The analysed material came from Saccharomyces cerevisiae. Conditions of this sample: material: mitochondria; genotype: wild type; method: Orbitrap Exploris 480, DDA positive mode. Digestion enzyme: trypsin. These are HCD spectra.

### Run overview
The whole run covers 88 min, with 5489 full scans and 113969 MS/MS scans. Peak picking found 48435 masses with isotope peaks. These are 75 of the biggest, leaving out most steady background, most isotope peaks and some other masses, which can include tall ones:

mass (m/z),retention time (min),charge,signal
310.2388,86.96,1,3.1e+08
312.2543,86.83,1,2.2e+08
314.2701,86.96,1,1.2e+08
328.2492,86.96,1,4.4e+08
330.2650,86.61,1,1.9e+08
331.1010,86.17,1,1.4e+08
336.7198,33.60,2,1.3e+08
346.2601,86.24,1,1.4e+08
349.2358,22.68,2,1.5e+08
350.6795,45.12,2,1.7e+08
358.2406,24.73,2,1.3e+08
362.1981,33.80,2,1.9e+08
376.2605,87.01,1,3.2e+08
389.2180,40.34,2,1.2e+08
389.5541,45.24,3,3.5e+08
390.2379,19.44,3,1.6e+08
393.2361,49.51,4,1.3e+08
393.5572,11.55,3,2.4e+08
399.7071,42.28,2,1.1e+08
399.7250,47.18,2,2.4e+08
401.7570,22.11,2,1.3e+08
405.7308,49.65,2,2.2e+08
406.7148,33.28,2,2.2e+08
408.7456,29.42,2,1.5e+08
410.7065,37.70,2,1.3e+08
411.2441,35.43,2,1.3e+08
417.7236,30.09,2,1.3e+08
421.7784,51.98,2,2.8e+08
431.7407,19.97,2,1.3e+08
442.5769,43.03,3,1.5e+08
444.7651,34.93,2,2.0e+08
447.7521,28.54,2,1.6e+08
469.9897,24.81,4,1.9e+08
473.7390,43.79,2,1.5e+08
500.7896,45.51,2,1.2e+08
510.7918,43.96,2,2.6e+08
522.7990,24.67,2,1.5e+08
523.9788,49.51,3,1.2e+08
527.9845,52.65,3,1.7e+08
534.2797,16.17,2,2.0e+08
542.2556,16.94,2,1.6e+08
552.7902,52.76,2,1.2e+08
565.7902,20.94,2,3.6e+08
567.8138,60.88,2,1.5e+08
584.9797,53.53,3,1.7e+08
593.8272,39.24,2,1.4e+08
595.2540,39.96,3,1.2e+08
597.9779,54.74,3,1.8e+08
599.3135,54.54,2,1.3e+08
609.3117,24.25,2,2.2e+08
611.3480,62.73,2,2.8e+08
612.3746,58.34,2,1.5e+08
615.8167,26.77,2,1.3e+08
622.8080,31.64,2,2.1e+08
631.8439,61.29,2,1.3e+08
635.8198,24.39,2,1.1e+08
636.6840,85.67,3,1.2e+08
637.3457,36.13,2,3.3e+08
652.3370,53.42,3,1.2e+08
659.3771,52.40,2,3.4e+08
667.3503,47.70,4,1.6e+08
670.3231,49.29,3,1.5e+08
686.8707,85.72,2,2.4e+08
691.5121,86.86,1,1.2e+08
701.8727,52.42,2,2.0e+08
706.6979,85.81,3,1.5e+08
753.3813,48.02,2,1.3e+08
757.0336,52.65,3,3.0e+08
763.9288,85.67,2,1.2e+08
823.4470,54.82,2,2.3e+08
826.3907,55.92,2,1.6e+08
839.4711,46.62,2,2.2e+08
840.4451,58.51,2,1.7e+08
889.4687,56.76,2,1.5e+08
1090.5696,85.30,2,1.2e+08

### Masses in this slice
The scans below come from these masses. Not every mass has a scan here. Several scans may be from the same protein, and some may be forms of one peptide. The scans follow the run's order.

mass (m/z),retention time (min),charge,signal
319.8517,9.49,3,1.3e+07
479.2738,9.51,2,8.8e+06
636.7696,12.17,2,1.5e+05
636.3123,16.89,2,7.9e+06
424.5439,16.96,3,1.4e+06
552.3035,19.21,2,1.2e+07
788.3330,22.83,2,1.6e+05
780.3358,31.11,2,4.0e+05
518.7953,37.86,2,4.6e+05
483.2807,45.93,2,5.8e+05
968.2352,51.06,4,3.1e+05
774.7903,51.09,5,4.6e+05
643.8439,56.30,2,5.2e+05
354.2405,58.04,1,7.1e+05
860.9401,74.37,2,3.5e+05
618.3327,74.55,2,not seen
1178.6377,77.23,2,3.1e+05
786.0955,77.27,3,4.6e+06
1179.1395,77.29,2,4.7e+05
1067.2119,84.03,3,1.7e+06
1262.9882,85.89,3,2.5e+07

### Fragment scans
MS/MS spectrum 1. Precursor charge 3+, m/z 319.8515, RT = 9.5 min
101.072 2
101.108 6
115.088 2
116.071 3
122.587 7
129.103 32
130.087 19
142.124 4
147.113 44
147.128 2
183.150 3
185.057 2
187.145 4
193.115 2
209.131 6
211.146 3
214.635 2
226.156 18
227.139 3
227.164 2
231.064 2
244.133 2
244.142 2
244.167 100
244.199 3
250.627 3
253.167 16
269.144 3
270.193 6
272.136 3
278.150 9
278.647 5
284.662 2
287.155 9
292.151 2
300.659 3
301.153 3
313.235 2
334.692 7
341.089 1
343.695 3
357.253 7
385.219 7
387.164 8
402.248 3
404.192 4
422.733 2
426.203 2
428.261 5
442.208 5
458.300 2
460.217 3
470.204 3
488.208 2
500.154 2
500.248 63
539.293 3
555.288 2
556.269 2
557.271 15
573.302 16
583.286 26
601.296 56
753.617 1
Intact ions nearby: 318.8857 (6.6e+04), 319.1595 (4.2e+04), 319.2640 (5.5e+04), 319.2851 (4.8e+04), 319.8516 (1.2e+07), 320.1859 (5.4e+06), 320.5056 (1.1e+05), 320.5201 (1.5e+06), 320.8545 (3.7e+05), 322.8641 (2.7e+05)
Explained peaks:
immonium K: 101.11
y(2)++: 122.59
y(1)-H2O: 129.10
y(1)-NH3: 130.09
y(1): 147.11
internal LP-CO: 183.15
b(3)++: 193.12
internal LP: 211.15
y(2)-H2O: 226.16
y(2)-NH3: 227.14
internal DD: 231.06
internal RD-CO: 244.14
y(2): 244.17
b(4)++: 250.63
b(2)-NH3: 253.17
b(2): 270.19
internal RD: 272.14
b(5)++: 301.15
y(3): 357.25
b(3): 385.22
internal RDD: 387.16
y(7)++: 422.73
y(4): 458.30
internal RDDT: 488.21
b(4): 500.25
a(5): 573.30
b(5)-H2O: 583.29
b(5): 601.30
Best candidate: LRDDTLPK
Certainty: 0.99
Alternative assignments: -

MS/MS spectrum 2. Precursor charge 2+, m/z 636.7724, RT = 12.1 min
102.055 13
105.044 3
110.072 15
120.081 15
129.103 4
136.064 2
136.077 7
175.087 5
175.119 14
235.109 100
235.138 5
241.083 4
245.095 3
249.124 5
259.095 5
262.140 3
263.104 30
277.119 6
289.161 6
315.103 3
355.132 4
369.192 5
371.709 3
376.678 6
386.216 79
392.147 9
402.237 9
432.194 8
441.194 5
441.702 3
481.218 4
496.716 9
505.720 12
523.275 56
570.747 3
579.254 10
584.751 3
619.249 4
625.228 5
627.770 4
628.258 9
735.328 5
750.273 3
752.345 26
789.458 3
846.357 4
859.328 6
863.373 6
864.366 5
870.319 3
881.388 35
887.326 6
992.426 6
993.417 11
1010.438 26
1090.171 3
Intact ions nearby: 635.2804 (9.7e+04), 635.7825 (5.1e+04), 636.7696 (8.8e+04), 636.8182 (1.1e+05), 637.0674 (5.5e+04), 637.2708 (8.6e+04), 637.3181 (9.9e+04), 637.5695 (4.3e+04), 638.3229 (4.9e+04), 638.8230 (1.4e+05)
Explained peaks:
immonium E: 102.06
immonium H: 110.07
immonium F: 120.08
y(1): 175.12
a(2): 235.11
internal EE-H2O: 241.08
b(2)-H2O: 245.10
internal FE-CO: 249.12
internal EE: 259.10
b(2): 263.10
internal FE: 277.12
y(2): 289.16
y(3)-NH3: 369.19
y(6)++: 376.68
y(3): 386.22
b(3): 392.15
y(7)-H2O++: 432.19
y(7)++: 441.19
y(8)-H2O++: 496.72
y(8)++: 505.72
y(4): 523.28
y(9)++: 579.25
precursor-NH3++: 628.26
y(6): 752.35
a(7): 859.33
y(7)-H2O: 863.37
y(7)-NH3: 864.37
y(7): 881.39
b(7): 887.33
y(8)-H2O: 992.43
y(8): 1010.44
Best candidate: DFEENDHPNR
Certainty: 0.90
Alternative assignments: -

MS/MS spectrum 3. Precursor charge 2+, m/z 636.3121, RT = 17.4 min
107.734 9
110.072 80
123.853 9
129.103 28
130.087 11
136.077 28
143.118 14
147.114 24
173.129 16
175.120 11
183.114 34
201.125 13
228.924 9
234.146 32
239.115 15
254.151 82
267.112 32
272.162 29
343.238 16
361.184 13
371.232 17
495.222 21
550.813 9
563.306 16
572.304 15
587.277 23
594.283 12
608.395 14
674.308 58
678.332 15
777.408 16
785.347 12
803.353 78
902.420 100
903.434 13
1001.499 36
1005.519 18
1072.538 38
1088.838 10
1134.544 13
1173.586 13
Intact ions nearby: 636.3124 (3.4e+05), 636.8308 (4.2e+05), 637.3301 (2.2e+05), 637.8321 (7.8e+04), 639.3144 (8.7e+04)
Explained peaks:
immonium H: 110.07
y(1)-H2O: 129.10
y(1)-NH3: 130.09
y(1): 147.11
y(2): 234.15
a(2): 239.12
b(2): 267.11
b(4): 495.22
y(5): 563.31
b(5): 594.28
y(6): 678.33
y(7): 777.41
y(9): 1005.52
y(10): 1134.54
Best candidate: HEDLVN[+0.9840]SIESK
Certainty: 0.98
Alternative assignments: -

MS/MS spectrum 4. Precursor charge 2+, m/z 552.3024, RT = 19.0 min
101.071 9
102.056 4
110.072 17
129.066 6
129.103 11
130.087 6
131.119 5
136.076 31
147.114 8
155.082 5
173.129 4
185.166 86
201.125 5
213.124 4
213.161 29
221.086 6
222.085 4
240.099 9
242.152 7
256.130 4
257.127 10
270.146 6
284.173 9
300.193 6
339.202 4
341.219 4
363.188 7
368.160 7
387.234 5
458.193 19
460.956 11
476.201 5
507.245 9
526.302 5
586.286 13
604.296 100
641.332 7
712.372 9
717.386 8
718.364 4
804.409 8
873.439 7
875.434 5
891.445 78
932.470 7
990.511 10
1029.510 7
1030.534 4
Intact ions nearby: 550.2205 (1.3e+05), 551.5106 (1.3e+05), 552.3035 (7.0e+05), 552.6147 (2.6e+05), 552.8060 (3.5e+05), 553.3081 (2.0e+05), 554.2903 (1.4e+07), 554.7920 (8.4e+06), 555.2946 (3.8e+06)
Explained peaks:
y(1)-H2O: 129.10
y(1)-NH3: 130.09
y(1): 147.11
internal PG: 155.08
internal SL-CO: 173.13
a(2): 185.17
internal SL: 201.13
b(2): 213.16
b(3): 300.19
y(3): 363.19
internal PGSTD: 458.19
y(5): 507.25
y(6)-H2O: 586.29
y(6): 604.30
y(7): 717.39
y(8): 804.41
y(9)-H2O: 873.44
y(9): 891.45
y(10): 990.51
Best candidate: IVSSLPGSTDK
Certainty: 0.99
Alternative assignments: -

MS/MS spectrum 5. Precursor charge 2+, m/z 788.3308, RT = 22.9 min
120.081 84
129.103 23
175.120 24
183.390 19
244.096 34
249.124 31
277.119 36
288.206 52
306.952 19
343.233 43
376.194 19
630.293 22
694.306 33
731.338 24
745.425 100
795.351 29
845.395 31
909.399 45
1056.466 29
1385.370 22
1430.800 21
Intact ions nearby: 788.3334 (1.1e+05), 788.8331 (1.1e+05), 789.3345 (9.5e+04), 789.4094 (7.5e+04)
Explained peaks:
immonium F: 120.08
y(1): 175.12
internal EN: 244.10
a(2): 249.12
b(2): 277.12
y(3): 376.19
y(6): 694.31
y(7): 795.35
y(8)-CH4SO: 845.40
y(8): 909.40
y(9): 1056.47
Best candidate: FENEFNTGNM[+15.9949]SNR
Certainty: 0.99
Alternative assignments: -

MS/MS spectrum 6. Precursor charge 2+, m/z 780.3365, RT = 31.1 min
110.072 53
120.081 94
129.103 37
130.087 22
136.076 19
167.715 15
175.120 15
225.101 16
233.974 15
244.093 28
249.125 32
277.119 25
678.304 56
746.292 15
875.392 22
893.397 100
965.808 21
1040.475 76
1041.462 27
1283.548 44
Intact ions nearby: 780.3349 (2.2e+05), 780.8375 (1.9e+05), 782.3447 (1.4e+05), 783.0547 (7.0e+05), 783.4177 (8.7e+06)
Against scan 5, the neutral mass is about 15.99 Da lighter. The peaks in common include that scan's b(2) and y(1). Shifted by that mass: that scan's y(6) to 678.30, y(8) to 893.40, y(9) to 1040.48.
Explained peaks:
immonium F: 120.08
y(1): 175.12
internal EN: 244.09
a(2): 249.13
b(2): 277.12
y(6): 678.30
y(8)-H2O: 875.39
y(8): 893.40
y(9): 1040.48
y(11): 1283.55
Best candidate: FENEFNTGNMSNR
Certainty: 0.90
Alternative assignments: -

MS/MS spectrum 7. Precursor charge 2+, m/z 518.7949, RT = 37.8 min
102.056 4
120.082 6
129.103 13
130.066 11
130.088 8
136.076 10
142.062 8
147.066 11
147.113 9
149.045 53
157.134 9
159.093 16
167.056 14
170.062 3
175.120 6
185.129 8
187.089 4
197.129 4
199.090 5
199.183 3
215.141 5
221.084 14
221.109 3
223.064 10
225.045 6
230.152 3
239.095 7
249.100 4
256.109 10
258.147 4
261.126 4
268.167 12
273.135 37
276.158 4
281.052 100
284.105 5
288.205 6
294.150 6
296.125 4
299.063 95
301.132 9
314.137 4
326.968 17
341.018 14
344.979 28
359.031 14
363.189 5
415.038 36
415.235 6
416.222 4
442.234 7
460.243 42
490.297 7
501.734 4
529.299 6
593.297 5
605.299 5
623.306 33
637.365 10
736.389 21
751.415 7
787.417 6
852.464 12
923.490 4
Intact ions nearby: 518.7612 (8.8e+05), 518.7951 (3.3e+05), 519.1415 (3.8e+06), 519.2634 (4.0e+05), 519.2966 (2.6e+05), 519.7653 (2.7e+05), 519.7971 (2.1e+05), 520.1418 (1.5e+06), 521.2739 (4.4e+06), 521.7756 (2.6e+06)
Explained peaks:
immonium F: 120.08
a(2): 157.13
y(1): 175.12
b(2): 185.13
b(3)-H2O: 268.17
y(2): 288.21
y(4): 490.30
y(5): 637.37
y(6): 751.42
y(7): 852.46
y(8): 923.49
Best candidate: LATNFTTLR
Certainty: 0.90
Alternative assignments: -
Probably co-isolated: NWIYPSEK (2+), giving y(1) 147.11, y(2) 276.16, b(2) 301.13, y(3) 363.19, y(4) 460.24, y(5) 623.31, y(6) 736.39

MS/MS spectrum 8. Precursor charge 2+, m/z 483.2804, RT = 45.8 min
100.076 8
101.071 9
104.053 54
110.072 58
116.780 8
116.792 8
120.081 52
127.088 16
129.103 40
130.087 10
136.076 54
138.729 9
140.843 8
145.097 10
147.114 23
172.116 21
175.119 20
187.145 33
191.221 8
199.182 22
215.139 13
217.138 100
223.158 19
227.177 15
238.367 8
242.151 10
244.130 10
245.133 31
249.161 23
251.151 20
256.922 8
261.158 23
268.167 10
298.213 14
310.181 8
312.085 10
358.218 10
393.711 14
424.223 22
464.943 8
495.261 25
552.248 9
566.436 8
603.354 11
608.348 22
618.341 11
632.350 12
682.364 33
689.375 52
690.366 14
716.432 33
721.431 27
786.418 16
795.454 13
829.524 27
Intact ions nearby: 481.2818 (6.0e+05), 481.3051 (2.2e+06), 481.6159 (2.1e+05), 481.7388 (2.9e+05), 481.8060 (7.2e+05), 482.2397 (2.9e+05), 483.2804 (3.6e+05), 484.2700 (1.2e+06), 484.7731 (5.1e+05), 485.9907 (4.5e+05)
Explained peaks:
immonium M: 104.05
y(1)-H2O: 129.10
y(1)-NH3: 130.09
immonium Y: 136.08
y(1): 147.11
a(2): 217.14
y(2)-NH3: 244.13
b(2): 245.13
y(2): 261.16
internal LIA: 298.21
b(3): 358.22
y(3): 424.22
y(4): 495.26
y(5): 608.35
y(6): 721.43
Best candidate: MLLIAYNK
Certainty: 0.99
Alternative assignments: -

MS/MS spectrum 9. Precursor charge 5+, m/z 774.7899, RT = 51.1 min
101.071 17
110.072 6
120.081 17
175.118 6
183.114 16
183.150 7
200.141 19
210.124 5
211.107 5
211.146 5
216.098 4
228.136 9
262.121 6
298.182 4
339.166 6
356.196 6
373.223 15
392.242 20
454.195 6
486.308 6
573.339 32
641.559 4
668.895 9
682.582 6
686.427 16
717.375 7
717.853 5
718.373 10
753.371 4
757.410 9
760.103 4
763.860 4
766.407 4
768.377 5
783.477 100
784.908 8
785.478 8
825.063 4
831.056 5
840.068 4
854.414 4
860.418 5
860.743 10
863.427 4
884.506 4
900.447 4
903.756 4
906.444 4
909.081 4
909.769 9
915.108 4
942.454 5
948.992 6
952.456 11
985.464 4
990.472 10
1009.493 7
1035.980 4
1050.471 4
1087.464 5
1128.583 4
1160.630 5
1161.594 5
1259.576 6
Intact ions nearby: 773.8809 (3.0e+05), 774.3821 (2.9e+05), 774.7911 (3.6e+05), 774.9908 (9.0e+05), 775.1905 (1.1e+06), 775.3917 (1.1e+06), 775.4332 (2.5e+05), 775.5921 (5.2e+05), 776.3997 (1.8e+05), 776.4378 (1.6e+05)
Explained peaks:
a(1): 101.07
immonium H: 110.07
immonium F: 120.08
y(1): 175.12
internal PL-CO: 183.15
a(2): 200.14
b(2)-H2O: 210.12
b(2)-NH3: 211.11
internal PL: 211.15
internal NT: 216.10
b(2): 228.14
b(3)-NH3: 339.17
b(3): 356.20
y(3): 373.22
y(7)++: 392.24
b(4)-NH3: 454.20
y(4): 486.31
y(5): 573.34
y(6): 686.43
y(7): 783.48
b(17)-NH3++: 1035.98
Best candidate: QVQDFEENDHPNRVLEHLHSTAFQNTPLSLPTR
Certainty: 0.90
Alternative assignments: -

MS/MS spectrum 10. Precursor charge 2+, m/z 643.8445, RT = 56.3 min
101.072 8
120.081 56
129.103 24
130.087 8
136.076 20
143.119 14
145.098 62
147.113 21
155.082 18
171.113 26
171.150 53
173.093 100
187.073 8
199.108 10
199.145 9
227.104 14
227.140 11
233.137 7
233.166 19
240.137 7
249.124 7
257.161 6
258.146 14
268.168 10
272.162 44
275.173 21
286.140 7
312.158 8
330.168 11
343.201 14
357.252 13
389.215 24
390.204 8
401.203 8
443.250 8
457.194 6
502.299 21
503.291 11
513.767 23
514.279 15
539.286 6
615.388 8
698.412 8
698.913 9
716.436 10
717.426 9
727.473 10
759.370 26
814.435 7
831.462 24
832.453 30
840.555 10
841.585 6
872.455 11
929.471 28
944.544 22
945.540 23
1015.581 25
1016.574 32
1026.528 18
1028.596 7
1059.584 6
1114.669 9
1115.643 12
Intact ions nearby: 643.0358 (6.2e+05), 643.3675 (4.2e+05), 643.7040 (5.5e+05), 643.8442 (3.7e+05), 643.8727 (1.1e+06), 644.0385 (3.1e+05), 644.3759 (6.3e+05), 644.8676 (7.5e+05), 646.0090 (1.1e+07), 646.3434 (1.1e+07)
Explained peaks:
immonium F: 120.08
y(1)-H2O: 129.10
y(1)-NH3: 130.09
immonium Y: 136.08
y(1): 147.11
a(2): 233.17
internal PGL: 268.17
y(10)++: 513.77
y(5): 539.29
y(7): 759.37
y(8): 872.46
y(9): 929.47
y(10): 1026.53
Best candidate: LFPGLGYAASYK
Certainty: 0.99
Alternative assignments: -

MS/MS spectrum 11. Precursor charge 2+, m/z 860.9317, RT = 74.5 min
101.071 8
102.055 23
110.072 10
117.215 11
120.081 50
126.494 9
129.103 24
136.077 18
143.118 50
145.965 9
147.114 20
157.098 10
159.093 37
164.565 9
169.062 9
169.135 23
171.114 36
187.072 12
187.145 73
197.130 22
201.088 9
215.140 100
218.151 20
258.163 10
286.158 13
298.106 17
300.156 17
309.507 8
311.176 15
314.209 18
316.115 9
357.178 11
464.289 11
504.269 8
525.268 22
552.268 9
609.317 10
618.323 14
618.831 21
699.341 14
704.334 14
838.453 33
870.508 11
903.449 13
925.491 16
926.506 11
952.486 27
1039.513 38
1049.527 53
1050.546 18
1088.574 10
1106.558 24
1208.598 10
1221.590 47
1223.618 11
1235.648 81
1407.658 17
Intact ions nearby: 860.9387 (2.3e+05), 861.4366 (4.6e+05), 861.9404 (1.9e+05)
Explained peaks:
immonium E: 102.06
immonium F: 120.08
y(1)-H2O: 129.10
immonium Y: 136.08
a(2): 143.12
y(1): 147.11
b(2): 171.11
y(2): 218.15
internal EGE-H2O: 298.11
b(3): 300.16
internal PVN: 311.18
internal EGE: 316.12
b(4): 357.18
y(4): 464.29
y(11)-H2O++: 609.32
y(11)++: 618.32
y(7): 838.45
y(8): 925.49
y(9): 1039.51
y(11): 1235.65
Best candidate: AVEGEPVNSPNYFVAK
Certainty: 0.99
Alternative assignments: -

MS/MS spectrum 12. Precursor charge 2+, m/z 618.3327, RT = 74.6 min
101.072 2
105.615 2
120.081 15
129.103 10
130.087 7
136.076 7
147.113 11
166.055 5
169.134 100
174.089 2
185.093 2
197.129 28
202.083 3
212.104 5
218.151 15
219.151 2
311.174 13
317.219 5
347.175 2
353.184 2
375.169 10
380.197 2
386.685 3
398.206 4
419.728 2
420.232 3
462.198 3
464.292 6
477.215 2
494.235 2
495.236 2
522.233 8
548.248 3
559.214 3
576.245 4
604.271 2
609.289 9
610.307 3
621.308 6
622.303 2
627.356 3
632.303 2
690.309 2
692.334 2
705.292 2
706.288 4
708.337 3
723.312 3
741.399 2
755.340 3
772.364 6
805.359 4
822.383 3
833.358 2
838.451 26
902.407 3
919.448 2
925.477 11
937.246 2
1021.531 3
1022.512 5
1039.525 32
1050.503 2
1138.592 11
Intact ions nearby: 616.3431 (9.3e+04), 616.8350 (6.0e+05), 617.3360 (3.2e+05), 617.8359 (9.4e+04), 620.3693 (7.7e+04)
Against scan 11, the neutral mass is about 485.20 Da lighter. Shared peaks include that scan's y(1), y(2), y(4), y(7), y(8) and y(9).
Explained peaks:
immonium F: 120.08
y(1)-H2O: 129.10
y(1)-NH3: 130.09
immonium Y: 136.08
y(1): 147.11
a(2): 169.13
internal NS-CO: 174.09
internal SP: 185.09
b(2): 197.13
internal NS: 202.08
internal PN: 212.10
y(2): 218.15
b(3): 311.17
y(3): 317.22
internal PNY: 375.17
b(4)-H2O: 380.20
b(4): 398.21
y(7)++: 419.73
internal SPNY: 462.20
y(4): 464.29
internal PNYF: 522.23
internal PNYFV: 621.31
y(5): 627.36
y(6): 741.40
b(7)-NH3: 755.34
b(7): 772.36
y(7): 838.45
b(8)-NH3: 902.41
b(8): 919.45
y(8): 925.48
y(9)-NH3: 1022.51
y(9): 1039.53
y(10): 1138.59
Best candidate: PVNSPNYFVAK
Certainty: 0.90
Alternative assignments: -

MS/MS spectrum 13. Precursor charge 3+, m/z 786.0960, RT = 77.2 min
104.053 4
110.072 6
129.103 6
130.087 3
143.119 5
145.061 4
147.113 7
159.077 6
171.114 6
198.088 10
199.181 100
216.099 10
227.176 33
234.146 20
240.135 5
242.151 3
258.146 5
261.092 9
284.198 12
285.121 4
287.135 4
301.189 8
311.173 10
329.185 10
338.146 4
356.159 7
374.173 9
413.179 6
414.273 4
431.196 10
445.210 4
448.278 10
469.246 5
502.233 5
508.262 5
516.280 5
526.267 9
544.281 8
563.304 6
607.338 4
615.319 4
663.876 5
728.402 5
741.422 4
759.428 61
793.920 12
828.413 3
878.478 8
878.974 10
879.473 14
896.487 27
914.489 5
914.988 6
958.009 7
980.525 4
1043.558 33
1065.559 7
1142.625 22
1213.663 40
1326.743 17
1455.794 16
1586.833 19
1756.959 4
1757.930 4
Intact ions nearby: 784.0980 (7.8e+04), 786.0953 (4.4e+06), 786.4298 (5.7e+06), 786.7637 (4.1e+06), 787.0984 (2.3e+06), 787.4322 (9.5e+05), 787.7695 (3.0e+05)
Explained peaks:
immonium M: 104.05
immonium H: 110.07
y(1)-H2O: 129.10
y(1)-NH3: 130.09
internal LG-CO: 143.12
internal GS: 145.06
y(1): 147.11
internal SA: 159.08
internal LG: 171.11
internal GSA-H2O: 198.09
a(2): 199.18
internal GSA: 216.10
b(2): 227.18
y(2): 234.15
internal LGS-H2O: 240.14
internal AGI: 242.15
internal LGS: 258.15
internal ME: 261.09
b(3): 284.20
internal ASAG: 287.14
internal LGSA: 329.19
internal IME: 374.17
internal GIME: 431.20
y(4): 448.28
y(5): 563.30
y(11)++: 607.34
y(12)++: 663.88
y(13)++: 728.40
y(7)-H2O: 741.42
y(7): 759.43
y(14)++: 793.92
y(8)-H2O: 878.48
y(16)++: 878.97
y(16)++ isotope: 879.47
y(8): 896.49
y(17)++: 914.49
y(17)++ isotope: 914.99
y(18)++: 958.01
y(9): 1043.56
y(21)++: 1065.56
y(10): 1142.63
y(11): 1213.66
y(12): 1326.74
y(13): 1455.79
y(14): 1586.83
Best candidate: LLGSASAGIMEIAVFHPVDTISK
Certainty: 0.99
Alternative assignments: -

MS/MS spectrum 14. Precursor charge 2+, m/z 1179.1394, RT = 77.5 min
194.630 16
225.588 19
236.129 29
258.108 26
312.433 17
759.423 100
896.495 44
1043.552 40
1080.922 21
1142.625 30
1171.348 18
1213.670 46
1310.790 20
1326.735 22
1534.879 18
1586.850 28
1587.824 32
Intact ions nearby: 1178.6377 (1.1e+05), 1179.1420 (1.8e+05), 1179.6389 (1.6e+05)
Explained peaks:
y(7): 759.42
y(8): 896.50
y(9): 1043.55
y(10): 1142.63
y(11): 1213.67
y(12): 1326.74
y(14): 1586.85
Best candidate: LLGSASAGIMEIAVFHPVDTISK isolated at M+1
Certainty: 0.90
Alternative assignments: -

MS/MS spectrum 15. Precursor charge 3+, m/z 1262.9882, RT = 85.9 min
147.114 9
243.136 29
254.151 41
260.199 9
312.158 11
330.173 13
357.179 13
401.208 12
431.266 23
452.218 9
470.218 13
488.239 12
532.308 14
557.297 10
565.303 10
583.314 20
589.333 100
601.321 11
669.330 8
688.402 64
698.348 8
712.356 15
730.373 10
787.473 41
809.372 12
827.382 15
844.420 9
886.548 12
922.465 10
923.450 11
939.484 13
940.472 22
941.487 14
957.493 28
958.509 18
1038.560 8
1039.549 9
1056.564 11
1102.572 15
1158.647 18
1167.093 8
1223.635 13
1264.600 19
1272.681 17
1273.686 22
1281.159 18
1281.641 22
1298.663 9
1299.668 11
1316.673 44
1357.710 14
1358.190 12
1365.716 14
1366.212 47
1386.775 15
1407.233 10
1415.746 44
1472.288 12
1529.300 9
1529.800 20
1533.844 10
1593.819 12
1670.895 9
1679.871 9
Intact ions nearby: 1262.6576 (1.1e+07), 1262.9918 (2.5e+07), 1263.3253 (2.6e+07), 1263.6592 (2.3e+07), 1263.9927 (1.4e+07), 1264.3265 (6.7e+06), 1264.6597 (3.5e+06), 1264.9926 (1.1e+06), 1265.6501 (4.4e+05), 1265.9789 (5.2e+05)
Explained peaks:
y(1): 147.11
internal LE: 243.14
b(3)-H2O: 254.15
y(2): 260.20
internal LEN: 357.18
b(4): 401.21
y(4): 431.27
b(5)-H2O: 470.22
b(5): 488.24
y(5): 532.31
b(6)-H2O: 583.31
y(6): 589.33
b(6): 601.32
y(7): 688.40
b(7)-H2O: 712.36
b(7): 730.37
y(8): 787.47
b(8)-NH3: 827.38
b(8): 844.42
y(9): 886.55
b(9)-H2O: 939.48
b(9)-NH3: 940.47
y(18)-NH3++: 941.49
b(9): 957.49
b(10)-H2O: 1038.56
b(10)-NH3: 1039.55
b(10): 1056.56
y(21)++: 1102.57
y(12): 1158.65
y(22)++: 1167.09
y(23)++: 1223.64
y(13): 1273.69
y(24)++: 1281.16
y(25)++: 1316.67
y(26)-NH3++: 1357.71
y(26)++: 1366.21
y(14): 1386.78
y(27)-NH3++: 1407.23
y(27)++: 1415.75
y(28)++: 1472.29
y(29)++: 1529.30
y(29)++ isotope: 1529.80
y(15): 1533.84
y(30)++: 1593.82
y(16): 1670.90
Best candidate: GTLESLENLVVADLESFANNHFLN[+0.9840]SNAVVVGTGNIK
Certainty: 0.95
Alternative assignments: GTLESLENLVVADLESFANNHFLNSN[+0.9840]AVVVGTGNIK (0.05)
The doubt is over which residue is modified.

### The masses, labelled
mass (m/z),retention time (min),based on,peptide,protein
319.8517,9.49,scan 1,LRDDTLPK,COR1
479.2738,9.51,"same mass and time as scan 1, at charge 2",LRDDTLPK,COR1
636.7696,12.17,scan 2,DFEENDHPNR,COR1
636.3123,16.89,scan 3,HEDLVN[+0.9840]SIESK,COR1
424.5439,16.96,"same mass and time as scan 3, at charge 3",HEDLVN[+0.9840]SIESK,COR1
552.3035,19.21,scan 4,IVSSLPGSTDK,COR1
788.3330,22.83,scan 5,FENEFNTGNM[+15.9949]SNR,AI2
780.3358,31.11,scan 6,FENEFNTGNMSNR,AI2
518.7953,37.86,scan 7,LATNFTTLR,AI2
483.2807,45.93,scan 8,MLLIAYNK,AI2
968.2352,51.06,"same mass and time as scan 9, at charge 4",QVQDFEENDHPNRVLEHLHSTAFQNTPLSLPTR,COR1
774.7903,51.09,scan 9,QVQDFEENDHPNRVLEHLHSTAFQNTPLSLPTR,COR1
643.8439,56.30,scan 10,LFPGLGYAASYK,GGC1
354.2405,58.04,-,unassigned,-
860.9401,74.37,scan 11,AVEGEPVNSPNYFVAK,COR1
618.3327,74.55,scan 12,PVNSPNYFVAK,COR1
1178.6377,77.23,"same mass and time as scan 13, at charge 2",LLGSASAGIMEIAVFHPVDTISK,GGC1
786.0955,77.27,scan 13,LLGSASAGIMEIAVFHPVDTISK,GGC1
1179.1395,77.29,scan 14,LLGSASAGIMEIAVFHPVDTISK isolated at M+1,GGC1
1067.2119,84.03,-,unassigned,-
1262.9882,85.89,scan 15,GTLESLENLVVADLESFANNHFLN[+0.9840]SNAVVVGTGNIK (site uncertain),COR1

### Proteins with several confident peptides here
- Scans 1, 2, 3, 4, 9, 11, 12 and 15: 8 peptides of Cytochrome b-c1 complex subunit 1, mitochondrial (COR1, P07256). These scans cover residues 105-115, 147-226, 251-258 and 264-279 of its 457 residues.
- Scans 5, 6, 7 and 8: 3 peptides of Putative COX1/OXI3 intron 2 protein (AI2, P03876). These scans cover residues 294-301, 496-508 and 699-707 of its 854 residues.
- Scans 10, 13 and 14: 2 peptides of Mitochondrial GTP/GDP carrier protein 1 (GGC1, P38988). These scans cover residues 14-36 and 71-82 of its 300 residues.